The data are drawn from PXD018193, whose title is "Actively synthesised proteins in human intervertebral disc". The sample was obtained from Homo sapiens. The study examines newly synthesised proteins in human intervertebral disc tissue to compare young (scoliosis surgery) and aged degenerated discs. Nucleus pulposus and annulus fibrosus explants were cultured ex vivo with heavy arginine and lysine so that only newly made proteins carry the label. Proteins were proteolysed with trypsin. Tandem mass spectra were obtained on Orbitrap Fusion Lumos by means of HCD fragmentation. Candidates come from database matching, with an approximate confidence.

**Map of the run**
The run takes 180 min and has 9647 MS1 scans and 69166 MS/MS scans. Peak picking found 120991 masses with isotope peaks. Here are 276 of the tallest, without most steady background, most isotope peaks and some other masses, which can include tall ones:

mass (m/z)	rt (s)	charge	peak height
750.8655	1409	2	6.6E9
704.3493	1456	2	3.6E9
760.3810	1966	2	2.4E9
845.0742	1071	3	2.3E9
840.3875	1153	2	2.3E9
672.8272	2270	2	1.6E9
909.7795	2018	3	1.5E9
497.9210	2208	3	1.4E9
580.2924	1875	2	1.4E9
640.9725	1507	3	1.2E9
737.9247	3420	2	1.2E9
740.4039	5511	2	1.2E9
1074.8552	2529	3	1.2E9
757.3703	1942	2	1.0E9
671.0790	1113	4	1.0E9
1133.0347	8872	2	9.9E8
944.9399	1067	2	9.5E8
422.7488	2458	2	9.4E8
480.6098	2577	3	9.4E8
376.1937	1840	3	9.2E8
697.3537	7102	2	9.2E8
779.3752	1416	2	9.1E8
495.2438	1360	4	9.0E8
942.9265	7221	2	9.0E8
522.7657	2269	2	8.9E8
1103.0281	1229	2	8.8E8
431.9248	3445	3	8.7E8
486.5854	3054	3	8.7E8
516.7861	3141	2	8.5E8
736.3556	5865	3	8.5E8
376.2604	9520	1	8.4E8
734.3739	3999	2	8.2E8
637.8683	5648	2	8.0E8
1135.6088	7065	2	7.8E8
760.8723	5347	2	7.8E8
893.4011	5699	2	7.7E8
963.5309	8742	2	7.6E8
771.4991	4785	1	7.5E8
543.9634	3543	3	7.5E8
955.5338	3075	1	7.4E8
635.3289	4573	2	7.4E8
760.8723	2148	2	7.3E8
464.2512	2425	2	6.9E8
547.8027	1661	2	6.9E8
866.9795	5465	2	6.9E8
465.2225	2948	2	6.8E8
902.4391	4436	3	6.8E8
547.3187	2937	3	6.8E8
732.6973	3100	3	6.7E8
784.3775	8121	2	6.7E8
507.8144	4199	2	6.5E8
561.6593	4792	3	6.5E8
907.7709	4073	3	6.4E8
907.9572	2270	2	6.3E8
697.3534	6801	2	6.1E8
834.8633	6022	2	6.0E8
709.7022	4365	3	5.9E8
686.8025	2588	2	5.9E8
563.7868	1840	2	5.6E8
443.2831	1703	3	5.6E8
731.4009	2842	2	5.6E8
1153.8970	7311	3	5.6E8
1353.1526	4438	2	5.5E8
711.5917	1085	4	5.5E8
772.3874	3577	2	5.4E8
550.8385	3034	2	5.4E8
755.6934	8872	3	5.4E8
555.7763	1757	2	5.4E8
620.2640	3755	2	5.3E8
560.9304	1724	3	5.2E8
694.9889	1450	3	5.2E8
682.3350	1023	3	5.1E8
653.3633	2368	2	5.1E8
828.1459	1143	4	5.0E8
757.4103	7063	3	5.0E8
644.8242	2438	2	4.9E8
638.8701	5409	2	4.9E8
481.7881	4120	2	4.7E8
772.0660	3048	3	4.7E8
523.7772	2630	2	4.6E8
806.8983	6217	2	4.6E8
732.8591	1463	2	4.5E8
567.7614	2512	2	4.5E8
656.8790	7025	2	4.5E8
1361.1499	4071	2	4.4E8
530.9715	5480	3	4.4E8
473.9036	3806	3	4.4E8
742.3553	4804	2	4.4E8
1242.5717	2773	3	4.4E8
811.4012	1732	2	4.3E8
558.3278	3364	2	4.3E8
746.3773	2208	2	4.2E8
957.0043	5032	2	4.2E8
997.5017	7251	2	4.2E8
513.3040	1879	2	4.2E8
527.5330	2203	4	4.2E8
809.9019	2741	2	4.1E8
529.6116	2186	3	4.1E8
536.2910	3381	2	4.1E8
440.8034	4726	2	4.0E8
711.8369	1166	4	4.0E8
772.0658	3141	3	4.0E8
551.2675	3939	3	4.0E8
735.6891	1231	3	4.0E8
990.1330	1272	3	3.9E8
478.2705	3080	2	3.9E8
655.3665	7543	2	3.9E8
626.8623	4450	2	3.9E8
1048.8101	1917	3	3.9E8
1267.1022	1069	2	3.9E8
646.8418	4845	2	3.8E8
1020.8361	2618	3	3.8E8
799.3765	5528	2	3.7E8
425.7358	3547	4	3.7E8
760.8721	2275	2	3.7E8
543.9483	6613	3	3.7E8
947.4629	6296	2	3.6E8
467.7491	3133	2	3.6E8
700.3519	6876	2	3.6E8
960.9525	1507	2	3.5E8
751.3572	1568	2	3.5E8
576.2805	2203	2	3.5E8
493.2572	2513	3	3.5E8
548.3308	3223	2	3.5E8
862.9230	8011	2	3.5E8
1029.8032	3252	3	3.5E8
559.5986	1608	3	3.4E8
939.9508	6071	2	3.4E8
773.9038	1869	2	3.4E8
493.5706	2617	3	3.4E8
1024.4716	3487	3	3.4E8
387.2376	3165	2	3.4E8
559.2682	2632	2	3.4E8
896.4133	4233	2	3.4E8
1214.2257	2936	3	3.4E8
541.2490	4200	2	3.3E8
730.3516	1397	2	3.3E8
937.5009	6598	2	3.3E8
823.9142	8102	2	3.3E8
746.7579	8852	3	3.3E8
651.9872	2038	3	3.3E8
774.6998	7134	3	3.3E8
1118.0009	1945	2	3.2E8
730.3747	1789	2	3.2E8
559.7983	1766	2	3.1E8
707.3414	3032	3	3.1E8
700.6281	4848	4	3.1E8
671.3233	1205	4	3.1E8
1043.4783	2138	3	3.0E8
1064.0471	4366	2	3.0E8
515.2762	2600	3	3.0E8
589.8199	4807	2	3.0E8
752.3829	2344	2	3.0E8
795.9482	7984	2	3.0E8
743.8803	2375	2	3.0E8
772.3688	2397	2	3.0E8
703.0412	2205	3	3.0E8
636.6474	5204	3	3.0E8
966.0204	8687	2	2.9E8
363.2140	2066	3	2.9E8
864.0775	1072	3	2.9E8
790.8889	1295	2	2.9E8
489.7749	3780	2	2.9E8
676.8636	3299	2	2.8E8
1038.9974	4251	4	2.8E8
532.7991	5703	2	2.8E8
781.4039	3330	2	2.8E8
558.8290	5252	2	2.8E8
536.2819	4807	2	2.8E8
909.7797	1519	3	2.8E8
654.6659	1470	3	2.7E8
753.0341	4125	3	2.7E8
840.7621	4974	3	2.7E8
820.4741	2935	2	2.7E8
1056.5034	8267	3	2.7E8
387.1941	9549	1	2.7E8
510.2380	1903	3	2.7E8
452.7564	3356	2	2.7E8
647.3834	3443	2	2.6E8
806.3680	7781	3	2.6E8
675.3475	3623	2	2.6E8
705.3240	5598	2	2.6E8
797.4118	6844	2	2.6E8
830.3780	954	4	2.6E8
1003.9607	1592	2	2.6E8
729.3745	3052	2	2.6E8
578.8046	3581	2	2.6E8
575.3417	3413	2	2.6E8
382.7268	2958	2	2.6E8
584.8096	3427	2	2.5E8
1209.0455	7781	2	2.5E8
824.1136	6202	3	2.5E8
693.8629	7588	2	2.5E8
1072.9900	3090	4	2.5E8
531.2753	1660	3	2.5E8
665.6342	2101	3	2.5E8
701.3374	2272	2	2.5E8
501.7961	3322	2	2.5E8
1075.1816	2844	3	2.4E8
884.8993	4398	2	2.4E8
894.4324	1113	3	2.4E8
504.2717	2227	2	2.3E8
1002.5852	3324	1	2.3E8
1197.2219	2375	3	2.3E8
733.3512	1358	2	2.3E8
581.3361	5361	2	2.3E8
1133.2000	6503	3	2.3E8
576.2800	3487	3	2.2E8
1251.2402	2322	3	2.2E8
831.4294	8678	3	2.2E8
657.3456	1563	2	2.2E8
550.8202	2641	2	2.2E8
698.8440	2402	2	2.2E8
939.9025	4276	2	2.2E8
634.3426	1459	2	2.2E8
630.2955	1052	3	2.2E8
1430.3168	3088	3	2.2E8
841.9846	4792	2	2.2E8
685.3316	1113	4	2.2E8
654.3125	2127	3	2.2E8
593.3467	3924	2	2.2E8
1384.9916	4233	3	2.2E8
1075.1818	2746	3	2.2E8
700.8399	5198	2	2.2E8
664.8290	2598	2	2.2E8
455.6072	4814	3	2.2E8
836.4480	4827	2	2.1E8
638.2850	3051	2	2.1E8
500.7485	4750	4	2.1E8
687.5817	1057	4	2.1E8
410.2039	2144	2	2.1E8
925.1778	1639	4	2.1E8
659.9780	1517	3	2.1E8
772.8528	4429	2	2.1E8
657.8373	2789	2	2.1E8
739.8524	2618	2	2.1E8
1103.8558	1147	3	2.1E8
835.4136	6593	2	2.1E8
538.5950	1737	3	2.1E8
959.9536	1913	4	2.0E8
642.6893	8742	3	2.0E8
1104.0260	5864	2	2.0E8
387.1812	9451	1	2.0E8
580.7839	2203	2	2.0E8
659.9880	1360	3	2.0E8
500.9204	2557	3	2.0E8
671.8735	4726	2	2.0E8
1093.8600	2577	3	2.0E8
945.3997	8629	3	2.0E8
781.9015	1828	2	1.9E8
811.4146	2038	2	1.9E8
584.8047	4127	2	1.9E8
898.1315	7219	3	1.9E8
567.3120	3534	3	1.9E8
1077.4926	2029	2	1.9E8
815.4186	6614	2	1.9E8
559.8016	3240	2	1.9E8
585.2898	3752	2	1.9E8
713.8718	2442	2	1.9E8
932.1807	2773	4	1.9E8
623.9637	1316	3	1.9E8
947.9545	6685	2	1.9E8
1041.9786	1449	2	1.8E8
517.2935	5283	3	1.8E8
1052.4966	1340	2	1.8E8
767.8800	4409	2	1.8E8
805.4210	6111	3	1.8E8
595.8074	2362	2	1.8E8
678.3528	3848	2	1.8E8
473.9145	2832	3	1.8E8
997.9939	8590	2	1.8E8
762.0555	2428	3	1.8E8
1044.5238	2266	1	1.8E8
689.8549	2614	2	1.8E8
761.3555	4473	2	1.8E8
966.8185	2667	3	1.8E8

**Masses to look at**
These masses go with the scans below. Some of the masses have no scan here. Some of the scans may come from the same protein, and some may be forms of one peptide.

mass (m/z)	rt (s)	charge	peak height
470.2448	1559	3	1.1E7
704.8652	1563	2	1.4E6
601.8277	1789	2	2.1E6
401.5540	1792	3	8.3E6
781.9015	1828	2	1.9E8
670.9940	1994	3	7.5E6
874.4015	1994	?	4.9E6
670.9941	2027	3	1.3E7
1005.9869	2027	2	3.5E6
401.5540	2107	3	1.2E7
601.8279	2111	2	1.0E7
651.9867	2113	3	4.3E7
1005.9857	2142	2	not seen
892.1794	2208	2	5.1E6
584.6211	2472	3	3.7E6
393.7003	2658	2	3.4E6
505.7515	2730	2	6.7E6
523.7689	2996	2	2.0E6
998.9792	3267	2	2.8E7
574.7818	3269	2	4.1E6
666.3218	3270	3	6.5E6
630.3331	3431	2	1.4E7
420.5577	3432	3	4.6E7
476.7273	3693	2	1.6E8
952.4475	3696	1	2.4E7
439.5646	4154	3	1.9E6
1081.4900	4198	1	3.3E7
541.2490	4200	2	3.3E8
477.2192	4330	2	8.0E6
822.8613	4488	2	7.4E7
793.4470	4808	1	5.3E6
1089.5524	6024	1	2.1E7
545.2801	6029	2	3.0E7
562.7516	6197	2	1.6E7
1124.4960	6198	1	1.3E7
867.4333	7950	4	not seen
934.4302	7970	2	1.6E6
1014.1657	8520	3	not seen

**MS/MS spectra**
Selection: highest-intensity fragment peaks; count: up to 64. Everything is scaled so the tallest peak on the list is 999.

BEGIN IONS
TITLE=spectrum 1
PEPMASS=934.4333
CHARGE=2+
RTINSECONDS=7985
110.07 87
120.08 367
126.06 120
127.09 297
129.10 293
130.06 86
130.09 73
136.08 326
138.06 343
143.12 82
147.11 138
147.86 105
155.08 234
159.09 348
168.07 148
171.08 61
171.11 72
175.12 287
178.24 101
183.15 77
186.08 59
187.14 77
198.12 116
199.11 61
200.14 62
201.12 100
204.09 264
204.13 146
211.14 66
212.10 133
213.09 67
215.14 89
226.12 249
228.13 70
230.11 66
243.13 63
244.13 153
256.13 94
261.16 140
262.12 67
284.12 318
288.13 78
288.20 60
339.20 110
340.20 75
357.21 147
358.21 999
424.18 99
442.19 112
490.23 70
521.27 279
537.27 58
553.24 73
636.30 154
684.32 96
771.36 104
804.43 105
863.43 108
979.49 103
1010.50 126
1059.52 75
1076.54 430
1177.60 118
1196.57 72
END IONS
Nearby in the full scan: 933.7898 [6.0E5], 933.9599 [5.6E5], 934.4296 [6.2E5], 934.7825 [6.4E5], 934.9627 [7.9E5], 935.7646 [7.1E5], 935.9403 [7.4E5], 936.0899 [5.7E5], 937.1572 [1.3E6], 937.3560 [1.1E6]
Fragment ions: 147.11: y(1); 204.13: y(2); 261.16: y(3); 358.21: y(4); 521.27: y(5); 636.30: y(6); 863.43: y(8); 1010.50: y(9); 1196.57: y(10); 155.08: b(2); 284.12: b(3); 129.10: y(1)-H2O; 130.09: y(1)-NH3; 244.13: y(3)-NH3; 340.20: y(4)-H2O; 553.24: b(5)-H2O; 127.09: a(2); 256.13: a(3); 200.14: NI-CO internal; 212.10: PGG internal; 228.13: NI internal; 262.12: FN internal; 288.13: WT internal; 490.23: FNID internal; 120.08: imm. F; 136.08: imm. Y; 159.09: imm. W
Hits:
  PGEWTTWFNIDYPGGK (0.99)
Source protein: Cartilage intermediate layer protein 1 (CILP, O75339)

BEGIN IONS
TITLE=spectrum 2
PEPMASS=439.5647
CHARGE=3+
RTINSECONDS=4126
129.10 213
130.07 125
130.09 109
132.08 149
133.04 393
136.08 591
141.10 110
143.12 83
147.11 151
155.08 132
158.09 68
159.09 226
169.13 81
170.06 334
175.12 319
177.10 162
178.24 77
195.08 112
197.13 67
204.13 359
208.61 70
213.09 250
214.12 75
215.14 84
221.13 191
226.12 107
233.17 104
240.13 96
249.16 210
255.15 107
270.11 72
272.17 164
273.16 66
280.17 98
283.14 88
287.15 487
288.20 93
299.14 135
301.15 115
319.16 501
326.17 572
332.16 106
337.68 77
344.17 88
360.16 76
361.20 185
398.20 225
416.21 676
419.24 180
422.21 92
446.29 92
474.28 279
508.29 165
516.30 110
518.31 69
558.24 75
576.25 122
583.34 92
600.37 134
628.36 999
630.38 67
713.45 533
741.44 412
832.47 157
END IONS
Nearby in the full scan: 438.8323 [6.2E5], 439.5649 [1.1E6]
Fragment ions: 147.11: y(1); 204.13: y(2); 319.16: y(3); 416.21: y(4); 208.61: y(4)(2+); 576.25: y(5); 422.21: y(8)(2+); 361.20: b(2); 474.28: b(3); 628.36: b(5); 741.44: b(6); 129.10: y(1)-H2O; 130.09: y(1)-NH3; 301.15: y(3)-H2O; 398.20: y(4)-H2O; 558.24: y(5)-H2O; 344.17: b(2)-NH3; 177.10: a(1); 446.29: a(3); 600.37: a(5); 713.45: a(6); 270.11: PDG internal; 133.04: imm. C(cam)
Hits:
  (+57.02)-FRIPGLC(+57.02)PDGK (0.70)
  none of these (0.30)
Source protein: Cartilage intermediate layer protein 1 (CILP, O75339), if the peptide is right

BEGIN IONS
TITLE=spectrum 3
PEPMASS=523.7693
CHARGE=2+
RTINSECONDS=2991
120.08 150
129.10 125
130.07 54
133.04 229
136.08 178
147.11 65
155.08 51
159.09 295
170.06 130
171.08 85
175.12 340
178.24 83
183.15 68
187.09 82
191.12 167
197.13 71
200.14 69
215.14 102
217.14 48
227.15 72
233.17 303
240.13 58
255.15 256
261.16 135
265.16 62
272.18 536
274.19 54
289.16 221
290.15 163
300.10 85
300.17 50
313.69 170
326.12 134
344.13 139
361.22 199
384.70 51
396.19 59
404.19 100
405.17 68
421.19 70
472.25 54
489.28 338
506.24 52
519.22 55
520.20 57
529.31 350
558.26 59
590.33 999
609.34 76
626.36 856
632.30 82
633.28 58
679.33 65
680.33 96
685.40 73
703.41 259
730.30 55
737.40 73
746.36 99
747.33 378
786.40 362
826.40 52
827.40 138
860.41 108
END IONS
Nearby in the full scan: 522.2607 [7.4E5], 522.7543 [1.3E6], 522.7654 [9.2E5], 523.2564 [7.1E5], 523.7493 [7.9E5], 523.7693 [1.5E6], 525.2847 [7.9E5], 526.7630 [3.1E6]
Fragment ions: 175.12: y(1); 274.19: y(2); 361.22: y(3); 489.28: y(4); 590.33: y(5); 703.41: y(6); 344.13: b(3); 558.26: b(5); 472.25: y(4)-NH3; 685.40: y(6)-H2O; 326.12: b(3)-H2O
Hits:
  (-17.03)-QTMLTQSVR (0.99)
Source protein: Cartilage intermediate layer protein 1 (CILP, O75339)

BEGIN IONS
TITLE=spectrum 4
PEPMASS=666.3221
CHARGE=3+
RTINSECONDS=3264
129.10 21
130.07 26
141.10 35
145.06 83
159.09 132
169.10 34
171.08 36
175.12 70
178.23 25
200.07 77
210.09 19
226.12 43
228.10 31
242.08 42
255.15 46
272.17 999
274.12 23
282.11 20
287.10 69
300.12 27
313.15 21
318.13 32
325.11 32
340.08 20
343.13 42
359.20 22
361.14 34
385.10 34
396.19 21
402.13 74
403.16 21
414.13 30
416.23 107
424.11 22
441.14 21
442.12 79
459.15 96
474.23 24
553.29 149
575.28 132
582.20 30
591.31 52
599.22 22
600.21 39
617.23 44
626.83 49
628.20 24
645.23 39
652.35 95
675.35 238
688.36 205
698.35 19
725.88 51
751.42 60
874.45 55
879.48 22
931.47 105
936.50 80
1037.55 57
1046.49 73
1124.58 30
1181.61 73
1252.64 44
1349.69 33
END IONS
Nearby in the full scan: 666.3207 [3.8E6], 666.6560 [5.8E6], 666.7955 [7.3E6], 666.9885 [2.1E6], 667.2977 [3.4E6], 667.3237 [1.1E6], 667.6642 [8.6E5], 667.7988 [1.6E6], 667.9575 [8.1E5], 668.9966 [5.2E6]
Fragment ions: 175.12: y(1); 272.17: y(2); 359.20: y(3); 416.23: y(4); 553.29: y(5); 652.35: y(6); 751.42: y(7); 879.48: y(8); 936.50: y(9); 1037.55: y(10); 1124.58: y(11); 1181.61: y(12); 591.31: y(12)(2+); 1252.64: y(13); 626.83: y(13)(2+); 1349.69: y(14); 675.35: y(14)(2+); 725.88: y(15)(2+); 145.06: b(1); 361.14: b(3); 255.15: y(2)-NH3; 228.10: b(2)-H2O; 343.13: b(3)-H2O; 141.10: PA-CO internal; 169.10: PA internal; 226.12: PAG internal; 313.15: PAGS internal; 403.16: TDW internal; 159.09: imm. W
Hits:
  (+43.01)-TTDWTPAGSTGQVVHGSPR (0.90)
Source protein: Cartilage intermediate layer protein 1 (CILP, O75339)

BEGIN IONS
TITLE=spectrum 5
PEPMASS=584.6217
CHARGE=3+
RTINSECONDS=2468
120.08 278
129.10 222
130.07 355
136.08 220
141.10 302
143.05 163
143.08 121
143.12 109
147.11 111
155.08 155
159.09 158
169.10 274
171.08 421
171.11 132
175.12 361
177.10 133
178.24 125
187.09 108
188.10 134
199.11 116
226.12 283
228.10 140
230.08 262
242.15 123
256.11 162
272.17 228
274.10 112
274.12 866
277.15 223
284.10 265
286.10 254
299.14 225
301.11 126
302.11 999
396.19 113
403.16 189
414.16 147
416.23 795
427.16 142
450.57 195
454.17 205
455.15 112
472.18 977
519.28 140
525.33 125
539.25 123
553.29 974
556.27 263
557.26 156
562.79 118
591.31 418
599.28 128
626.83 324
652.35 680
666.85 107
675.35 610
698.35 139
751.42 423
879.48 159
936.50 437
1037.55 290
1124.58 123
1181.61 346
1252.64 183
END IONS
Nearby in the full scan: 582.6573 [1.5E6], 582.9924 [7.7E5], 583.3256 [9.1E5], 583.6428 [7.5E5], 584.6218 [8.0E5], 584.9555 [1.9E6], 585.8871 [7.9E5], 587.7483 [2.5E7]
Relative to scan 4, the neutral mass is about 245.10 Da lighter. Shared peaks include that scan's y(9), y(10), y(11), y(12), y(12)(2+), y(13), y(13)(2+) and y(14)(2+).
Fragment ions: 175.12: y(1); 272.17: y(2); 416.23: y(4); 553.29: y(5); 277.15: y(5)(2+); 652.35: y(6); 751.42: y(7); 879.48: y(8); 936.50: y(9); 1037.55: y(10); 519.28: y(10)(2+); 1124.58: y(11); 562.79: y(11)(2+); 1181.61: y(12); 591.31: y(12)(2+); 1252.64: y(13); 626.83: y(13)(2+); 675.35: y(14)(2+); 450.57: y(14)(3+); 302.11: b(2); 403.16: b(3); 284.10: b(2)-H2O; 274.12: a(2); 141.10: PA-CO internal; 169.10: PA internal; 171.11: TP-CO internal; 199.11: TP internal; 226.12: PAG internal; 159.09: imm. W
Hits:
  DWTPAGSTGQVVHGSPR (0.99)
Source protein: Cartilage intermediate layer protein 1 (CILP, O75339)

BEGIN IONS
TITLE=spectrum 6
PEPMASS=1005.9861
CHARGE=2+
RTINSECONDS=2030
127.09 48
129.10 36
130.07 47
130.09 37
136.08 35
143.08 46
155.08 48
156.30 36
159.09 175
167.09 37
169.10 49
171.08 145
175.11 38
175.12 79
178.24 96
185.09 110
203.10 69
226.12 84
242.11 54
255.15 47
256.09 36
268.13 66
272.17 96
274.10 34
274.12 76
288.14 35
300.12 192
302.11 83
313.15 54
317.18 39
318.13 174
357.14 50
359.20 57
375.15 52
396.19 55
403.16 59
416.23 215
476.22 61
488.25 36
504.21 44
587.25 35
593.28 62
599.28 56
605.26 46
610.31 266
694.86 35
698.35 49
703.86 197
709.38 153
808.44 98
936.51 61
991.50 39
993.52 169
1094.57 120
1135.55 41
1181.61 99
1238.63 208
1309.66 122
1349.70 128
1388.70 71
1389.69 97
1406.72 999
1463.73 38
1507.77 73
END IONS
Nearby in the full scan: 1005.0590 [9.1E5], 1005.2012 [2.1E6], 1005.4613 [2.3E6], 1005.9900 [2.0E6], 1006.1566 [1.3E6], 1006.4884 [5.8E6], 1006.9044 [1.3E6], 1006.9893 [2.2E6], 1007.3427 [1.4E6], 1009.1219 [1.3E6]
Compared with scan 4, the neutral mass is about 14.01 Da heavier. The peaks in common include that scan's y(1), y(2), y(3) and y(4).
Fragment ions: 175.12: y(1); 272.17: y(2); 359.20: y(3); 416.23: y(4); 610.31: y(5); 709.38: y(6); 808.44: y(7); 936.51: y(8); 993.52: y(9); 1094.57: y(10); 1181.61: y(11); 1238.63: y(12); 1309.66: y(13); 1406.72: y(14); 703.86: y(14)(2+); 1507.77: y(15); 203.10: b(2); 318.13: b(3); 504.21: b(4); 605.26: b(5); 255.15: y(2)-NH3; 593.28: y(5)-NH3; 1388.70: y(14)-H2O; 1389.69: y(14)-NH3; 694.86: y(14)-H2O(2+); 185.09: b(2)-H2O; 300.12: b(3)-H2O; 587.25: b(5)-H2O; 175.11: a(2); 476.22: a(4); 169.10: PA internal; 226.12: PAG internal; 242.11: GSP internal; 274.12: DW-CO internal; 288.14: WT internal; 302.11: DW internal; 313.15: PAGS internal; 403.16: TDW internal; 159.09: imm. W
Hits:
  TTDWTPAGSTGQVVH(+57.02)GSPR (0.90)
Source protein: Cartilage intermediate layer protein 1 (CILP, O75339)

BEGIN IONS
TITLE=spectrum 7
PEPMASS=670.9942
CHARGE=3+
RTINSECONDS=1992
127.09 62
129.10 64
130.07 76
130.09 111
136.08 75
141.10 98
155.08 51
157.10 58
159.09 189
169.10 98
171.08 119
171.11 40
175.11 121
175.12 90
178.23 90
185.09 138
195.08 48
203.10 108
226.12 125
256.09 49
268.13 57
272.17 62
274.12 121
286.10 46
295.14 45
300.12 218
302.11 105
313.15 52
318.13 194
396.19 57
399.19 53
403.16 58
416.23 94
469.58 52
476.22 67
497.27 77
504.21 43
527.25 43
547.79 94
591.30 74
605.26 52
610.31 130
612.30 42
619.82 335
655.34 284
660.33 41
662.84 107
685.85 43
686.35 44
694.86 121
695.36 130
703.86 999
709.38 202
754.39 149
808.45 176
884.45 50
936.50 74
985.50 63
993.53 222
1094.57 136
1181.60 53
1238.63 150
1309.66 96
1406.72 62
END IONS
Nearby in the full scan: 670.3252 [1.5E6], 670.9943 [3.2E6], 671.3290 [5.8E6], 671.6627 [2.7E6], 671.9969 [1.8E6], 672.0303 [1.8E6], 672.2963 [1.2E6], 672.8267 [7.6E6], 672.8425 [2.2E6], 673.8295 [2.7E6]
Same neutral mass as scan 6, at another charge. The peaks in common include scan 6's y(8), y(9), y(10), y(11), y(12), y(13), y(14) and y(14)(2+).
Fragment ions: 175.12: y(1); 272.17: y(2); 416.23: y(4); 610.31: y(5); 709.38: y(6); 808.45: y(7); 936.50: y(8); 993.53: y(9); 497.27: y(9)(2+); 1094.57: y(10); 547.79: y(10)(2+); 1181.60: y(11); 591.30: y(11)(2+); 1238.63: y(12); 619.82: y(12)(2+); 1309.66: y(13); 655.34: y(13)(2+); 1406.72: y(14); 703.86: y(14)(2+); 754.39: y(15)(2+); 203.10: b(2); 318.13: b(3); 504.21: b(4); 605.26: b(5); 694.86: y(14)-H2O(2+); 695.36: y(14)-NH3(2+); 185.09: b(2)-H2O; 300.12: b(3)-H2O; 175.11: a(2); 476.22: a(4); 141.10: PA-CO internal; 169.10: PA internal; 226.12: PAG internal; 274.12: DW-CO internal; 302.11: DW internal; 313.15: PAGS internal; 403.16: TDW internal; 159.09: imm. W
Hits:
  TTDWTPAGSTGQVVH(+57.02)GSPR (0.75)
  none of these (0.25)
Source protein: Cartilage intermediate layer protein 1 (CILP, O75339), if the peptide is right

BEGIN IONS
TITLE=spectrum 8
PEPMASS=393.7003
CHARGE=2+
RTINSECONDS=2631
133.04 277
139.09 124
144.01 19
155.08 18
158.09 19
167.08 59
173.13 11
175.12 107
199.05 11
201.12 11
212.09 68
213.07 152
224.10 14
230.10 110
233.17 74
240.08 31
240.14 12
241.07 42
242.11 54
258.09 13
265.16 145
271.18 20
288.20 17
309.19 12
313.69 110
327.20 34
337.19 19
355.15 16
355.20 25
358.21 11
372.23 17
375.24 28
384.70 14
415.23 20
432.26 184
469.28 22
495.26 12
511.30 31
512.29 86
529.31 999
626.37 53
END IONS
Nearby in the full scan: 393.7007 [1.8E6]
Fragment ions: 175.12: y(1); 288.20: y(2); 375.24: y(3); 432.26: y(4); 529.31: y(5); 265.16: y(5)(2+); 626.37: y(6); 313.69: y(6)(2+); 258.09: b(2); 355.15: b(3); 158.09: y(1)-NH3; 271.18: y(2)-NH3; 358.21: y(3)-NH3; 415.23: y(4)-NH3; 511.30: y(5)-H2O; 512.29: y(5)-NH3; 240.08: b(2)-H2O; 133.04: a(1); 230.10: a(2); 384.70: precursor-H2O(2+); 155.08: PG internal; 173.13: SL-CO internal; 201.12: SL internal; 224.10: PGS-H2O internal; 242.11: PGS internal; 355.20: PGSL internal
Hits:
  C(+57.02)PPGSLR (0.99)
Source protein: Cartilage intermediate layer protein 1 (CILP, O75339)

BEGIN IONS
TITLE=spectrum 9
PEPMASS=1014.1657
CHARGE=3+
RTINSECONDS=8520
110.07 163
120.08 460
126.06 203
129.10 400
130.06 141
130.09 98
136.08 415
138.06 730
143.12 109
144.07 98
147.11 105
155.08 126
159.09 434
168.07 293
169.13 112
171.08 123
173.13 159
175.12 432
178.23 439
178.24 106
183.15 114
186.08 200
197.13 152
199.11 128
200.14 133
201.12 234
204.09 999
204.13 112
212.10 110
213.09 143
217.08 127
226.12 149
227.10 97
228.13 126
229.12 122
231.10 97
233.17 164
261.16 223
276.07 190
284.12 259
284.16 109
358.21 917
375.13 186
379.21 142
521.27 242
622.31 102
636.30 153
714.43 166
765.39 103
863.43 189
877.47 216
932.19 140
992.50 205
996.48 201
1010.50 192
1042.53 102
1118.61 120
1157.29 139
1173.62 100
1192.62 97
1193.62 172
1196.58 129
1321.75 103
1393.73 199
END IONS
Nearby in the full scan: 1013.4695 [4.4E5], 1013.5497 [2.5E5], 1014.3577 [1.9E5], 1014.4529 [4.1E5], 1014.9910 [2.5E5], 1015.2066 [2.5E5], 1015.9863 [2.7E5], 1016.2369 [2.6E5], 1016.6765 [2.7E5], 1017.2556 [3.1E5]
Against scan 1, this peptide measures about 1172.62 Da heavier. Recurring here: scan 1's y(1), y(2), y(4), y(5), y(6), y(8), y(9) and y(10).
Fragment ions: 147.11: y(1); 204.13: y(2); 358.21: y(4); 521.27: y(5); 636.30: y(6); 863.43: y(8); 1010.50: y(9); 1196.58: y(10); 261.16: b(2); 1173.62: b(11); 129.10: y(1)-H2O; 130.09: y(1)-NH3; 992.50: y(9)-H2O; 233.17: a(2); 212.10: PGG internal; 284.12: PAD internal; 120.08: imm. F; 136.08: imm. Y; 159.09: imm. W
Hits:
  IFAKPADTLESPGEWTTWFNIDYPGGK (0.90)
Source protein: Cartilage intermediate layer protein 1 (CILP, O75339)

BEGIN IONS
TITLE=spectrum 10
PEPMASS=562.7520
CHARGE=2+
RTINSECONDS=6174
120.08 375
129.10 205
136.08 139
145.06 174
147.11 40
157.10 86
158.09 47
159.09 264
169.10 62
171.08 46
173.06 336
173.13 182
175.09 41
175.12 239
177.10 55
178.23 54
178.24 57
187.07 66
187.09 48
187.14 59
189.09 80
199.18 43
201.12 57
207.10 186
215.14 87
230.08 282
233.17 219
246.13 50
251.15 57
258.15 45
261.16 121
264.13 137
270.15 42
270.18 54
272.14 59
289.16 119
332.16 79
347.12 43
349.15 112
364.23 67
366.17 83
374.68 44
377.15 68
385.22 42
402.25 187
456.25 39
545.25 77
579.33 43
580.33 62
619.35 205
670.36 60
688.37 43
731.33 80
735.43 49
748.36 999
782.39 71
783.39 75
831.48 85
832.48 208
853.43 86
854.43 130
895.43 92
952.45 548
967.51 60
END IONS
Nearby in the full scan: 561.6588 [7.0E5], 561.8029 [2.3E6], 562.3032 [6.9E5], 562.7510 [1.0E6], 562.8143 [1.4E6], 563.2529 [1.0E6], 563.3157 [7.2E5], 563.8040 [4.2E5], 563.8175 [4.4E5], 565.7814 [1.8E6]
Fragment ions: 175.12: y(1); 289.16: y(2); 402.25: y(3); 748.36: y(5); 374.68: y(5)(2+); 895.43: y(6); 952.45: y(7); 173.06: b(1); 230.08: b(2); 377.15: b(3); 158.09: y(1)-NH3; 272.14: y(2)-NH3; 385.22: y(3)-NH3; 545.25: y(4)-NH3; 731.33: y(5)-NH3; 366.17: y(5)-NH3(2+); 145.06: a(1); 349.15: a(3); 347.12: WC(+57.02) internal; 120.08: imm. F; 159.09: imm. W
Hits:
  (+43.01)-EGFWC(+57.02)LNR (0.90)
Source protein: Cartilage intermediate layer protein 1 (CILP, O75339)

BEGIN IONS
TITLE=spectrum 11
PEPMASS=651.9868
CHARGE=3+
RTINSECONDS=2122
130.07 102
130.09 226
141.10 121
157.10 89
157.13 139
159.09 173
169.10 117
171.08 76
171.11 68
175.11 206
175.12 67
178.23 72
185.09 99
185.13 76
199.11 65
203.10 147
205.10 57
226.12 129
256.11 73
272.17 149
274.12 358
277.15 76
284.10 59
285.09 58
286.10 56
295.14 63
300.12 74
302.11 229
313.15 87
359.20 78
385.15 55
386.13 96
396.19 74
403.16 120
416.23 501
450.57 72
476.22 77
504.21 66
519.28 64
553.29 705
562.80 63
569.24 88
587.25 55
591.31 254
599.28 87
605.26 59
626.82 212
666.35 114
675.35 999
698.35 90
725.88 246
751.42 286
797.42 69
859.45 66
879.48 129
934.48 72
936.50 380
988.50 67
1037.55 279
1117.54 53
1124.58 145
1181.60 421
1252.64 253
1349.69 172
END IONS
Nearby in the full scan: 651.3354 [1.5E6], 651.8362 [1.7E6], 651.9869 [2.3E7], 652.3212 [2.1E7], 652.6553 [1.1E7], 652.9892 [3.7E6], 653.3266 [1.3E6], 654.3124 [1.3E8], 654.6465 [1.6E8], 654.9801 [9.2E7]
Against scan 6, the neutral mass is about 57.02 Da lighter. Recurring here: that scan's b(2), b(4), b(5), y(1), y(2), y(3) and y(4). Moved by the same mass: that scan's y(5) to 553.29, y(7) to 751.42, y(8) to 879.48, y(9) to 936.50, y(10) to 1037.55.
Fragment ions: 175.12: y(1); 272.17: y(2); 359.20: y(3); 416.23: y(4); 553.29: y(5); 277.15: y(5)(2+); 751.42: y(7); 879.48: y(8); 936.50: y(9); 1037.55: y(10); 519.28: y(10)(2+); 1124.58: y(11); 562.80: y(11)(2+); 1181.60: y(12); 591.31: y(12)(2+); 1252.64: y(13); 626.82: y(13)(2+); 1349.69: y(14); 675.35: y(14)(2+); 725.88: y(15)(2+); 203.10: b(2); 504.21: b(4); 605.26: b(5); 666.35: y(14)-H2O(2+); 185.09: b(2)-H2O; 300.12: b(3)-H2O; 587.25: b(5)-H2O; 175.11: a(2); 476.22: a(4); 141.10: PA-CO internal; 169.10: PA internal; 171.11: TP-CO internal; 199.11: TP internal; 226.12: PAG internal; 274.12: DW-CO internal; 302.11: DW internal; 313.15: PAGS internal; 385.15: TDW-H2O internal; 403.16: TDW internal; 159.09: imm. W
Hits:
  TTDWTPAGSTGQVVHGSPR (0.99)
Source protein: Cartilage intermediate layer protein 1 (CILP, O75339)

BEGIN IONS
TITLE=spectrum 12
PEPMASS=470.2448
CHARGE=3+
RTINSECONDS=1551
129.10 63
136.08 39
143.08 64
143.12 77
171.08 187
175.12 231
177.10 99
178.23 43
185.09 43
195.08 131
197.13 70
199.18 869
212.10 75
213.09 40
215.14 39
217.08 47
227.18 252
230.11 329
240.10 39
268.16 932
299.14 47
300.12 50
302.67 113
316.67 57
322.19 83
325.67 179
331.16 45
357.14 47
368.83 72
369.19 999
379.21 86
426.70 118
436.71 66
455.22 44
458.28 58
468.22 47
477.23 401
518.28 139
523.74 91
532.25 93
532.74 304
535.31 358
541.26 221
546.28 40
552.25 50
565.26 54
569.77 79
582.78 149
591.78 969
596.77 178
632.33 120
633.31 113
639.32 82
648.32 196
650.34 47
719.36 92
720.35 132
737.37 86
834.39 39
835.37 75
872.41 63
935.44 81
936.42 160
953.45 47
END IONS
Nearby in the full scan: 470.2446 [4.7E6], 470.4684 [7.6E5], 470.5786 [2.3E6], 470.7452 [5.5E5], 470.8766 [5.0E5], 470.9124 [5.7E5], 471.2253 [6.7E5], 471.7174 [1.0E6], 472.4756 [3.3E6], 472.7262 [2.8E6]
Fragment ions: 175.12: y(1); 322.19: y(2); 535.31: y(4); 268.16: y(4)(2+); 650.34: y(5); 325.67: y(5)(2+); 737.37: y(6); 369.19: y(6)(2+); 426.70: y(7)(2+); 953.45: y(8); 477.23: y(8)(2+); 541.26: y(9)(2+); 591.78: y(10)(2+); 648.32: y(11)(2+); 227.18: b(2); 518.28: y(4)-NH3; 632.33: y(5)-H2O; 633.31: y(5)-NH3; 316.67: y(5)-H2O(2+); 719.36: y(6)-H2O; 720.35: y(6)-NH3; 834.39: y(7)-H2O; 835.37: y(7)-NH3; 935.44: y(8)-H2O; 936.42: y(8)-NH3; 468.22: y(8)-H2O(2+); 532.25: y(9)-H2O(2+); 532.74: y(9)-NH3(2+); 582.78: y(10)-H2O(2+); 639.32: y(11)-H2O(2+); 199.18: a(2); 197.13: LT-H2O internal; 212.10: TQ-H2O internal; 215.14: LT internal; 217.08: TD internal; 230.11: TQ internal; 331.16: TQT internal
Hits:
  LLTQTDSDGRFR (0.99)
Source protein: Cartilage intermediate layer protein 1 (CILP, O75339)

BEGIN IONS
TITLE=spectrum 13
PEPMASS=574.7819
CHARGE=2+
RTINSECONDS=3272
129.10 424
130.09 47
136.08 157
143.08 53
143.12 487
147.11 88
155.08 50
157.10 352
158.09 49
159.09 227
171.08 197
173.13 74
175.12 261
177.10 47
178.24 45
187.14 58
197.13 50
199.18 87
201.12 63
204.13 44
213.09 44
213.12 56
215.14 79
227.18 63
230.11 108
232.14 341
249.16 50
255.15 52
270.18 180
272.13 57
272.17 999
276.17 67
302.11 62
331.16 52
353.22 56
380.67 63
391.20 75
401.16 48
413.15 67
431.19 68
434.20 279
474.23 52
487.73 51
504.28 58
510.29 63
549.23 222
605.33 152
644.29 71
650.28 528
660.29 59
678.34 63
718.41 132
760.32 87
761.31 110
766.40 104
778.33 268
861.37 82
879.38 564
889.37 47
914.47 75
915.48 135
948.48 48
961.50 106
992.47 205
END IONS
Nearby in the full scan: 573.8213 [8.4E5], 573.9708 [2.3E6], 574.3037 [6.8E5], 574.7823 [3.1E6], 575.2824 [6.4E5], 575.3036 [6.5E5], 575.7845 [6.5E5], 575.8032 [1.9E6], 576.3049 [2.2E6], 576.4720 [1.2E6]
Fragment ions: 175.12: y(1); 232.14: y(2); 434.20: y(4); 549.23: y(5); 650.28: y(6); 778.33: y(7); 879.38: y(8); 992.47: y(9); 157.10: b(1); 270.18: b(2); 158.09: y(1)-NH3; 760.32: y(7)-H2O; 761.31: y(7)-NH3; 380.67: y(7)-H2O(2+); 861.37: y(8)-H2O; 431.19: y(8)-H2O(2+); 487.73: y(9)-H2O(2+); 353.22: b(3)-H2O; 129.10: a(1); 187.14: LT-CO internal; 197.13: LT-H2O internal; 215.14: LT internal; 230.11: TQ internal; 331.16: TQT internal
Hits:
  (+43.01)-LLTQTDSDGR (0.85)
  none of these (0.15)
Source protein: Cartilage intermediate layer protein 1 (CILP, O75339)

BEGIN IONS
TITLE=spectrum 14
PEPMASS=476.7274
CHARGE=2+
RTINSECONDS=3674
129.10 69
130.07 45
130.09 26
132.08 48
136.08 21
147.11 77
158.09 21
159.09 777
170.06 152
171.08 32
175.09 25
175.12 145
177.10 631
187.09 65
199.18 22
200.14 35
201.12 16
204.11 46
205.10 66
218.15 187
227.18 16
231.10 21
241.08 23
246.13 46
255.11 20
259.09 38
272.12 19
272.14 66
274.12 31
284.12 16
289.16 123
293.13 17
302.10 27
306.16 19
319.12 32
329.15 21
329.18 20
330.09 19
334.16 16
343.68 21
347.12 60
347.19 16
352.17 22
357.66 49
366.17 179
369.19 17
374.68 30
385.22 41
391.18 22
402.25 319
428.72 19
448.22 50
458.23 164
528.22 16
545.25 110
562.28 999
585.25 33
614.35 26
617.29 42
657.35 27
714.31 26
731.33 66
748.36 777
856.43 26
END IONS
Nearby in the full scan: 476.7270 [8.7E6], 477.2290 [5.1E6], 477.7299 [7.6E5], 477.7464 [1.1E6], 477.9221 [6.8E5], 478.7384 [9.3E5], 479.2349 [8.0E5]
Against scan 10, this peptide measures about 172.05 Da lighter. Shared peaks include scan 10's y(1), y(2), y(3), y(5) and y(5)(2+). Shifted by that mass: scan 10's b(3) to 205.10 (b(2) here).
Fragment ions: 175.12: y(1); 289.16: y(2); 402.25: y(3); 562.28: y(4); 748.36: y(5); 374.68: y(5)(2+); 448.22: y(6)(2+); 205.10: b(2); 391.18: b(3); 158.09: y(1)-NH3; 272.14: y(2)-NH3; 385.22: y(3)-NH3; 545.25: y(4)-NH3; 731.33: y(5)-NH3; 366.17: y(5)-NH3(2+); 187.09: b(2)-H2O; 177.10: a(2); 246.13: C(+57.02)L-CO internal; 274.12: C(+57.02)L internal; 306.16: FW-CO internal; 319.12: WC(+57.02)-CO internal; 334.16: FW internal; 347.12: WC(+57.02) internal; 159.09: imm. W
Hits:
  GFWC(+57.02)LNR (0.99)
Source protein: Cartilage intermediate layer protein 1 (CILP, O75339) (or a close relative)

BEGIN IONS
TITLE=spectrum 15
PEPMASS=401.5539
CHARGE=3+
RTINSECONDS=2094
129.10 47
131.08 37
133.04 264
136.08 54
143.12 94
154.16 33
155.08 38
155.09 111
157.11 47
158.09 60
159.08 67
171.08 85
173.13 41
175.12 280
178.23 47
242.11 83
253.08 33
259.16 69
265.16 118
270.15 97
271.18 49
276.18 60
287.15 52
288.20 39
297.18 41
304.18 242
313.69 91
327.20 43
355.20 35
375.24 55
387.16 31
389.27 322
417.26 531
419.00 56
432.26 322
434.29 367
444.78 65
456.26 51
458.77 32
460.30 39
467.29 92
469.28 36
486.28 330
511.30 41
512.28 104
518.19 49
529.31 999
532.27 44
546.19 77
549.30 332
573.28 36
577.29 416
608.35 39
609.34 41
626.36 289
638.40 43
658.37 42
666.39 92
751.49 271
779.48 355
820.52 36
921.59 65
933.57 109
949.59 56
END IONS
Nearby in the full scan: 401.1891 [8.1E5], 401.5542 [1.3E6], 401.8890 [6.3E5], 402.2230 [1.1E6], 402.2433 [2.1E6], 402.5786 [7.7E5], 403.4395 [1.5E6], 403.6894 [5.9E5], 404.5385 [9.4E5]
Against scan 8, the neutral mass is about 416.25 Da heavier. Shared peaks include scan 8's y(1), y(2), y(3), y(4), y(5), y(5)(2+), y(6) and y(6)(2+).
Fragment ions: 175.12: y(1); 288.20: y(2); 375.24: y(3); 432.26: y(4); 529.31: y(5); 265.16: y(5)(2+); 626.36: y(6); 313.69: y(6)(2+); 304.18: b(2); 417.26: b(3); 577.29: b(4); 157.11: y(1)-H2O; 158.09: y(1)-NH3; 271.18: y(2)-NH3; 511.30: y(5)-H2O; 512.28: y(5)-NH3; 608.35: y(6)-H2O; 609.34: y(6)-NH3; 287.15: b(2)-NH3; 276.18: a(2); 389.27: a(3); 549.30: a(4); 155.08: PG internal; 242.11: PGS internal; 355.20: PGSL internal; 133.04: imm. C(cam)
Hits:
  RFLC(+57.02)PPGSLR (0.99)
Source protein: Cartilage intermediate layer protein 1 (CILP, O75339)

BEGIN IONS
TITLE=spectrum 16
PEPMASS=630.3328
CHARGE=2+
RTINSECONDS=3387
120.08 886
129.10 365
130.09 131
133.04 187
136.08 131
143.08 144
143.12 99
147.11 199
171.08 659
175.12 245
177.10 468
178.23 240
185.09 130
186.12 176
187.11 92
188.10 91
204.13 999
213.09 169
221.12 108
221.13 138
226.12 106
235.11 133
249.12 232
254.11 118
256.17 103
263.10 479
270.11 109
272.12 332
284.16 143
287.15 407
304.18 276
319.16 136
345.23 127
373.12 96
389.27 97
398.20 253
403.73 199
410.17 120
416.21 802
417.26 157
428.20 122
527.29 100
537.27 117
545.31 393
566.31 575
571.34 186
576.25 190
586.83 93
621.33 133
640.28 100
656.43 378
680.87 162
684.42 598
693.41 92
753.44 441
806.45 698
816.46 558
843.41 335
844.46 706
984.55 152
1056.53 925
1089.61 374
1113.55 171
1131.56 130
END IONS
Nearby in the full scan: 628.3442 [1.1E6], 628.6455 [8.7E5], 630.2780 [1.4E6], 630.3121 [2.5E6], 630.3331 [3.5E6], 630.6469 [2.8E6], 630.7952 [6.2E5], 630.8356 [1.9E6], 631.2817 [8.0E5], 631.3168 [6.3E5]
Fragment ions: 147.11: y(1); 204.13: y(2); 319.16: y(3); 416.21: y(4); 576.25: y(5); 843.41: y(8); 304.18: b(2); 417.26: b(3); 571.34: b(5); 684.42: b(6); 844.46: b(7); 1056.53: b(9); 1113.55: b(10); 129.10: y(1)-H2O; 130.09: y(1)-NH3; 186.12: y(2)-H2O; 187.11: y(2)-NH3; 398.20: y(4)-H2O; 287.15: b(2)-NH3; 389.27: a(3); 656.43: a(6); 816.46: a(7); 621.33: precursor-H2O(2+); 185.09: PD-CO internal; 213.09: PD internal; 270.11: PDG internal; 373.12: C(+57.02)PD internal; 428.20: PGLC(+57.02) internal; 640.28: PGLC(+57.02)PD internal; 120.08: imm. F; 133.04: imm. C(cam)
Hits:
  FRIPGLC(+57.02)PDGK (0.99)
Source protein: Cartilage intermediate layer protein 1 (CILP, O75339)

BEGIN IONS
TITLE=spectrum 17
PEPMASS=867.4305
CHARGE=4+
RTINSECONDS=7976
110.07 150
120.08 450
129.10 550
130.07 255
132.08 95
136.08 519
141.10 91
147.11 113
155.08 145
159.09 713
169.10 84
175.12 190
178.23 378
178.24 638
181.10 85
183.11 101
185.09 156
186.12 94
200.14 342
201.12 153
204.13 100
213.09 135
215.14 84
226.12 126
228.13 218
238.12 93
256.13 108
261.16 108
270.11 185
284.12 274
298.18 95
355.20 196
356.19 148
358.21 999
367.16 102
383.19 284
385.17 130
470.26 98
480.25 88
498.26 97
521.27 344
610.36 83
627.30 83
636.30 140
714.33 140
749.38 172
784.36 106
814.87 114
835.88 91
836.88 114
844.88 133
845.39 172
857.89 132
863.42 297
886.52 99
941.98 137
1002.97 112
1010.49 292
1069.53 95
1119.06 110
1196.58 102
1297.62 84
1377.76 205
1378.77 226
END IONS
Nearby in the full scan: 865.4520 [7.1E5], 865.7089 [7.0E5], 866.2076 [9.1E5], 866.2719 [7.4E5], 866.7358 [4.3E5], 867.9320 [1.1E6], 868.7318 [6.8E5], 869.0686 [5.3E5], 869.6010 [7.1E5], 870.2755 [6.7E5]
Compared with scan 9, the neutral mass is about 426.22 Da heavier. Recurring here: scan 9's y(1), y(2), y(4), y(5), y(6), y(8), y(9) and y(10).
Fragment ions: 147.11: y(1); 204.13: y(2); 261.16: y(3); 358.21: y(4); 521.27: y(5); 636.30: y(6); 749.38: y(7); 863.42: y(8); 1010.49: y(9); 1196.58: y(10); 1297.62: y(11); 886.52: b(8); 941.98: b(18)(2+); 1069.53: b(28)(3+); 129.10: y(1)-H2O; 186.12: y(2)-H2O; 784.36: y(13)-NH3(2+); 226.12: b(2)-NH3; 284.12: PAD internal; 298.18: PSI internal; 385.17: PADT internal; 498.26: PADTL internal; 627.30: PADTLE internal; 120.08: imm. F; 136.08: imm. Y; 159.09: imm. W
Hits:
  KNPSIFAKPADTLESPGEWTTWFNIDYPGGK (0.90)
Source protein: Cartilage intermediate layer protein 1 (CILP, O75339)

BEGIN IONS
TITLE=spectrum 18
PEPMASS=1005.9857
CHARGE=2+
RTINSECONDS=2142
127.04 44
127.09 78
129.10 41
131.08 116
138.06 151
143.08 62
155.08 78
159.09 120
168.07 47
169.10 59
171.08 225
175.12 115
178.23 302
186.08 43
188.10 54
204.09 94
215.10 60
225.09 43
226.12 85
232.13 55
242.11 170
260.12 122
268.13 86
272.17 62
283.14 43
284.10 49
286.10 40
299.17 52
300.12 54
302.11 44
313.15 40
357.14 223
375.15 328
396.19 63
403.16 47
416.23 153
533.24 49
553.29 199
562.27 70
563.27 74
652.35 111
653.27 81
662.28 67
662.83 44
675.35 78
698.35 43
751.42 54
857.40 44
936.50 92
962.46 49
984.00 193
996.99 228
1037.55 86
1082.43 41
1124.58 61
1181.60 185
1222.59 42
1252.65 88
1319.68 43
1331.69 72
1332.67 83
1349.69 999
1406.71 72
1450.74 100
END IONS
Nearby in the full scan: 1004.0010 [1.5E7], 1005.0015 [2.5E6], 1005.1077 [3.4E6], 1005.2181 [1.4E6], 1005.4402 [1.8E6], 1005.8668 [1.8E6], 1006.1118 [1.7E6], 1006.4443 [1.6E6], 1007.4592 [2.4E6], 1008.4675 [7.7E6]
Same precursor as scan 6, but 2 min later. A modification may sit on another residue here, which would move the fragments between the two sites. Shared peaks include scan 6's y(1), y(2) and y(4).
Fragment ions: 175.12: y(1); 272.17: y(2); 416.23: y(4); 553.29: y(5); 652.35: y(6); 751.42: y(7); 936.50: y(9); 1037.55: y(10); 1124.58: y(11); 1181.60: y(12); 1252.65: y(13); 1349.69: y(14); 675.35: y(14)(2+); 1450.74: y(15); 260.12: b(2); 375.15: b(3); 662.28: b(5); 1331.69: y(14)-H2O; 1332.67: y(14)-NH3; 242.11: b(2)-H2O; 357.14: b(3)-H2O; 131.08: a(1); 232.13: a(2); 996.99: precursor-H2O(2+); 169.10: PA internal; 226.12: PAG internal; 302.11: DW internal; 313.15: PAGS internal; 403.16: TDW internal; 159.09: imm. W
Hits:
  (+57.02)-TTDWTPAGSTGQVVHGSPR (0.70)
  none of these (0.30)
Source protein: Cartilage intermediate layer protein 1 (CILP, O75339), if the peptide is right

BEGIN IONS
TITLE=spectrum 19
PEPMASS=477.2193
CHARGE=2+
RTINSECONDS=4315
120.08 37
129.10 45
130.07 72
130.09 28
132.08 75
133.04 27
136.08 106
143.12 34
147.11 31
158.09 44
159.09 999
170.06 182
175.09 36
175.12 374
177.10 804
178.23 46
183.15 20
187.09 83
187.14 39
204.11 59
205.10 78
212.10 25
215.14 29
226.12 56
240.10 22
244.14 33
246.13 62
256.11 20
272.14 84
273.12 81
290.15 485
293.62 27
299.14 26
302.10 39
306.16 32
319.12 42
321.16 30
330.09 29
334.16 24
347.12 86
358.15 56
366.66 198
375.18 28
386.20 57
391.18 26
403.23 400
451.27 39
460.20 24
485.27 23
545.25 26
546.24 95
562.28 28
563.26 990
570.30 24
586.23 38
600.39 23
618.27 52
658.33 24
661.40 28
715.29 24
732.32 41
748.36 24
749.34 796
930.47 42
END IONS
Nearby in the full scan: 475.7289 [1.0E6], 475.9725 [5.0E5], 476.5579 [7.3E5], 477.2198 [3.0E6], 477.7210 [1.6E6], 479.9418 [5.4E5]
Relative to scan 14, this peptide measures about 0.98 Da heavier. Recurring here: scan 14's b(2), b(3) and y(1). Moved by the same mass, divided by the ion's charge: that scan's y(2) to 290.15, y(3) to 403.23, y(4) to 563.26, y(5) to 749.34, y(5)(2+) to 375.18.
Fragment ions: 175.12: y(1); 290.15: y(2); 403.23: y(3); 563.26: y(4); 749.34: y(5); 375.18: y(5)(2+); 205.10: b(2); 391.18: b(3); 158.09: y(1)-NH3; 272.14: y(2)-H2O; 273.12: y(2)-NH3; 386.20: y(3)-NH3; 545.25: y(4)-H2O; 546.24: y(4)-NH3; 732.32: y(5)-NH3; 366.66: y(5)-NH3(2+); 187.09: b(2)-H2O; 177.10: a(2); 306.16: FW-CO internal; 319.12: WC(+57.02)-CO internal; 334.16: FW internal; 347.12: WC(+57.02) internal; 460.20: WC(+57.02)L internal; 120.08: imm. F; 133.04: imm. C(cam); 159.09: imm. W
Hits:
  GFWC(+57.02)LN(+0.98)R (0.99)
Source protein: Cartilage intermediate layer protein 1 (CILP, O75339) (or a close relative)

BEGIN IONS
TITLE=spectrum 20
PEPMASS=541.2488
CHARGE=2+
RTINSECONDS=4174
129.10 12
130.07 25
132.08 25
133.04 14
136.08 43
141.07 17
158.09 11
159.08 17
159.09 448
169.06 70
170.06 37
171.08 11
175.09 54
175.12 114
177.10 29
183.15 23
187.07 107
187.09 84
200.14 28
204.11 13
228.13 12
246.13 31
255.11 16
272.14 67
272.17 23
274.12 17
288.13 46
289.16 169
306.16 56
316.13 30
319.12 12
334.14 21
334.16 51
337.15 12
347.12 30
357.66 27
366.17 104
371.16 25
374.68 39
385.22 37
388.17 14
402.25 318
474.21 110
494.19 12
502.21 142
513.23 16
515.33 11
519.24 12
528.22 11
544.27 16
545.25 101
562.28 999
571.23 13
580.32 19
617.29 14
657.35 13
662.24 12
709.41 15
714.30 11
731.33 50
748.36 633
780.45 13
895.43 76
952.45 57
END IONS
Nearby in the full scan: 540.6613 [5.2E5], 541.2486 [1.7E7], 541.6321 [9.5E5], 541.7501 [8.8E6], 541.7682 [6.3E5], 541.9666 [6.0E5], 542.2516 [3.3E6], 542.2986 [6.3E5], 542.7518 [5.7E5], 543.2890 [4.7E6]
Against scan 10, this peptide measures about 43.01 Da lighter. Shared peaks include that scan's y(1), y(2), y(3), y(5), y(5)(2+), y(6) and y(7). Moved by the same mass: that scan's b(2) to 187.07, b(3) to 334.14.
Fragment ions: 175.12: y(1); 289.16: y(2); 402.25: y(3); 562.28: y(4); 748.36: y(5); 374.68: y(5)(2+); 895.43: y(6); 952.45: y(7); 187.07: b(2); 334.14: b(3); 158.09: y(1)-NH3; 272.14: y(2)-NH3; 385.22: y(3)-NH3; 544.27: y(4)-H2O; 545.25: y(4)-NH3; 731.33: y(5)-NH3; 366.17: y(5)-NH3(2+); 169.06: b(2)-H2O; 316.13: b(3)-H2O; 502.21: b(4)-H2O; 662.24: b(5)-H2O; 159.08: a(2); 200.14: LN-CO internal; 228.13: LN internal; 246.13: C(+57.02)L-CO internal; 274.12: C(+57.02)L internal; 306.16: FW-CO internal; 319.12: WC(+57.02)-CO internal; 334.16: FW internal; 347.12: WC(+57.02) internal; 388.17: C(+57.02)LN internal; 494.19: FWC(+57.02) internal; 133.04: imm. C(cam); 159.09: imm. W
Hits:
  EGFWC(+57.02)LNR (0.99)
Source protein: Cartilage intermediate layer protein 1 (CILP, O75339)

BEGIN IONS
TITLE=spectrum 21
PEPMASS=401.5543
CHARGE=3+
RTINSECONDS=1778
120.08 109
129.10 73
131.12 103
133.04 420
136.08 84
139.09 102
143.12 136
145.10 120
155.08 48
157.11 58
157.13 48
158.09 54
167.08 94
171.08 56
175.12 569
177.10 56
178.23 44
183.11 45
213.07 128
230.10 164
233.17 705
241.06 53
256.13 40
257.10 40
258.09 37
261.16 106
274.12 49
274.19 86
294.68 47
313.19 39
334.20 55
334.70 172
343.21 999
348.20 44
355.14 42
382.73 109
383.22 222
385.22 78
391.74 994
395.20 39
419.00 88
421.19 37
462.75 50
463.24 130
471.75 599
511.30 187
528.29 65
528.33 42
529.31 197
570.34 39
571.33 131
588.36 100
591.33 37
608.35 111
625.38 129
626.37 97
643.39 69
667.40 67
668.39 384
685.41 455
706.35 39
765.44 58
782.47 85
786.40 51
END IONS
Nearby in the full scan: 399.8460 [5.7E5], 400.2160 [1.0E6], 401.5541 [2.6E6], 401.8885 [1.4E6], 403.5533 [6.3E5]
Fragment ions: 175.12: y(1); 588.36: y(5); 294.68: y(5)(2+); 685.41: y(6); 343.21: y(6)(2+); 782.47: y(7); 391.74: y(7)(2+); 471.75: y(8)(2+); 528.29: y(9)(2+); 261.16: b(2); 421.19: b(3); 157.11: y(1)-H2O; 158.09: y(1)-NH3; 571.33: y(5)-NH3; 667.40: y(6)-H2O; 668.39: y(6)-NH3; 334.20: y(6)-H2O(2+); 334.70: y(6)-NH3(2+); 765.44: y(7)-NH3; 382.73: y(7)-H2O(2+); 383.22: y(7)-NH3(2+); 462.75: y(8)-H2O(2+); 463.24: y(8)-NH3(2+); 233.17: a(2); 155.08: PG internal; 230.10: C(+57.02)P-CO internal; 258.09: C(+57.02)P internal; 274.12: LC(+57.02) internal; 355.14: C(+57.02)PP internal; 511.30: PGSLR internal; 608.35: PPGSLR internal; 120.08: imm. F; 133.04: imm. C(cam)
Hits:
  FLC(+57.02)PPGSLRR (0.99)
Source protein: Cartilage intermediate layer protein 1 (CILP, O75339)

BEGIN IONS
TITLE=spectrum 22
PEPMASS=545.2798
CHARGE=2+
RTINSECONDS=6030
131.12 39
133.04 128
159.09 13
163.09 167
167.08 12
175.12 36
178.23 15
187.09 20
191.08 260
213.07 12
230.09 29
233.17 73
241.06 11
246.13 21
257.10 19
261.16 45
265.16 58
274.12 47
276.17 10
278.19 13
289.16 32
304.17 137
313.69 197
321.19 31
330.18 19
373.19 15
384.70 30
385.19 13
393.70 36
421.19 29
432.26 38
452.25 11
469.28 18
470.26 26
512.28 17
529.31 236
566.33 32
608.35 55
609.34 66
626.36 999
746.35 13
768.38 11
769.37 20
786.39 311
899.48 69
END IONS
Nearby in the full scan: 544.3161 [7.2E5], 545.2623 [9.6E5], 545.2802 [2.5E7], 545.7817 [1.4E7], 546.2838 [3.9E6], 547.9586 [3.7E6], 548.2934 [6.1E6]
Relative to scan 15, this peptide measures about 113.09 Da lighter. Recurring here: scan 15's y(1), y(4), y(5), y(5)(2+), y(6) and y(6)(2+). Shifted by that mass: scan 15's b(2) to 191.08 (b(1) here), b(3) to 304.17 (b(2) here).
Fragment ions: 175.12: y(1); 432.26: y(4); 529.31: y(5); 265.16: y(5)(2+); 626.36: y(6); 313.69: y(6)(2+); 786.39: y(7); 393.70: y(7)(2+); 899.48: y(8); 191.08: b(1); 304.17: b(2); 512.28: y(5)-NH3; 608.35: y(6)-H2O; 609.34: y(6)-NH3; 768.38: y(7)-H2O; 769.37: y(7)-NH3; 384.70: y(7)-H2O(2+); 385.19: y(7)-NH3(2+); 163.09: a(1); 276.17: a(2); 246.13: LC(+57.02)-CO internal; 274.12: LC(+57.02) internal; 452.25: PPGSL internal; 133.04: imm. C(cam)
Hits:
  (+43.01)-FLC(+57.02)PPGSLR (0.85)
  none of these (0.15)
Source protein: Cartilage intermediate layer protein 1 (CILP, O75339)

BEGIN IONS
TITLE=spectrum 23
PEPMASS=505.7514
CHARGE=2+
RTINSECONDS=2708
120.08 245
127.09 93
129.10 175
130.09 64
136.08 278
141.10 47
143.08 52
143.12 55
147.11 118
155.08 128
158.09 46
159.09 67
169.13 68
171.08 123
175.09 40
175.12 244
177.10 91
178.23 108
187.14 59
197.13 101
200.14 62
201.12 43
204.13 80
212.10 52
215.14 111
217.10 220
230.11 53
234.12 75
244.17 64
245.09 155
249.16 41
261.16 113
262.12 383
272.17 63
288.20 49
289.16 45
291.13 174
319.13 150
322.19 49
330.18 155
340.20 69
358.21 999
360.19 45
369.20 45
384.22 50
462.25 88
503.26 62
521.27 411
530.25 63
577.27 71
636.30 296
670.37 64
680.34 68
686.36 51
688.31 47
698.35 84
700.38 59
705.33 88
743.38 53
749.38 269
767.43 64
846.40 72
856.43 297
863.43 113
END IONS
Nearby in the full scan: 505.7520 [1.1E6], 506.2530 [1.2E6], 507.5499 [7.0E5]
Compared with scan 1, this peptide measures about 857.36 Da lighter. Shared peaks include that scan's y(1), y(2), y(3), y(4), y(5), y(6) and y(8).
Fragment ions: 147.11: y(1); 204.13: y(2); 261.16: y(3); 358.21: y(4); 521.27: y(5); 636.30: y(6); 749.38: y(7); 863.43: y(8); 262.12: b(2); 129.10: y(1)-H2O; 130.09: y(1)-NH3; 340.20: y(4)-H2O; 846.40: y(8)-NH3; 245.09: b(2)-NH3; 234.12: a(2); 127.09: PG-CO internal; 155.08: PG internal; 212.10: PGG internal; 120.08: imm. F; 136.08: imm. Y
Hits:
  FNIDYPGGK (0.99)
Source protein: Cartilage intermediate layer protein 1 (CILP, O75339)

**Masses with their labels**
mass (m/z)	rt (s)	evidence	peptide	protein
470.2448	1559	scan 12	LLTQTDSDGRFR	CILP
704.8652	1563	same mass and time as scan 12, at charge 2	LLTQTDSDGRFR	CILP
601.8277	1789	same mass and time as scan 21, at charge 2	FLC(+57.02)PPGSLRR	CILP
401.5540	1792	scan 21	FLC(+57.02)PPGSLRR	CILP
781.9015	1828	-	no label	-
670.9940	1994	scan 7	TTDWTPAGSTGQVVH(+57.02)GSPR (uncertain)	CILP, if the peptide is right
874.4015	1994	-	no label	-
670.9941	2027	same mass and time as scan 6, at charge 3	TTDWTPAGSTGQVVH(+57.02)GSPR	CILP
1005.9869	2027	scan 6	TTDWTPAGSTGQVVH(+57.02)GSPR	CILP
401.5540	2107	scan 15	RFLC(+57.02)PPGSLR	CILP
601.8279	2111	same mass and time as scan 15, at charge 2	RFLC(+57.02)PPGSLR	CILP
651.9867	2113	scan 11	TTDWTPAGSTGQVVHGSPR	CILP
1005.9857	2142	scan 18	(+57.02)-TTDWTPAGSTGQVVHGSPR (uncertain)	CILP, if the peptide is right
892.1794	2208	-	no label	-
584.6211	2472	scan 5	DWTPAGSTGQVVHGSPR	CILP
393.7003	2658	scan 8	C(+57.02)PPGSLR	CILP
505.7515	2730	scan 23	FNIDYPGGK	CILP
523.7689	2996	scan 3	(-17.03)-QTMLTQSVR	CILP
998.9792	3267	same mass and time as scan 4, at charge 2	(+43.01)-TTDWTPAGSTGQVVHGSPR	CILP
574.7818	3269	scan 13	(+43.01)-LLTQTDSDGR	CILP
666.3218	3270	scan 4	(+43.01)-TTDWTPAGSTGQVVHGSPR	CILP
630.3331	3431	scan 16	FRIPGLC(+57.02)PDGK	CILP
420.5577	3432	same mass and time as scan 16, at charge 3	FRIPGLC(+57.02)PDGK	CILP
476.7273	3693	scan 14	GFWC(+57.02)LNR	CILP (or a close relative)
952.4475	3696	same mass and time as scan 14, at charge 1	GFWC(+57.02)LNR	CILP (or a close relative)
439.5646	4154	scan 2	(+57.02)-FRIPGLC(+57.02)PDGK (uncertain)	CILP, if the peptide is right
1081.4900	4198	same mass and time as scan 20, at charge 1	EGFWC(+57.02)LNR	CILP
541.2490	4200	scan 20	EGFWC(+57.02)LNR	CILP
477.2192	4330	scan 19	GFWC(+57.02)LN(+0.98)R	CILP (or a close relative)
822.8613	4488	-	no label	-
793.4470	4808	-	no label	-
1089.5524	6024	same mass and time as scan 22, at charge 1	(+43.01)-FLC(+57.02)PPGSLR	CILP
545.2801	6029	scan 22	(+43.01)-FLC(+57.02)PPGSLR	CILP
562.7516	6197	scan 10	(+43.01)-EGFWC(+57.02)LNR	CILP
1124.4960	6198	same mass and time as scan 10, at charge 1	(+43.01)-EGFWC(+57.02)LNR	CILP
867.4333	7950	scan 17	KNPSIFAKPADTLESPGEWTTWFNIDYPGGK	CILP
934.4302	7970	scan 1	PGEWTTWFNIDYPGGK	CILP
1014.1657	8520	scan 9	IFAKPADTLESPGEWTTWFNIDYPGGK	CILP

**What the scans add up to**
- Scans 1, 3, 4, 5, 6, 8, 9, 10, 11, 12, 13, 14, 15, 16, 17, 19, 20, 21, 22 and 23: 16 peptides of Cartilage intermediate layer protein 1 (CILP, O75339). These scans cover residues 23-31, 38-68, 96-122, 136-146 and 252-272 of its 1184 residues. 1 of the peptides could also come from a close relative. Scans 2, 7 and 18 may belong here too.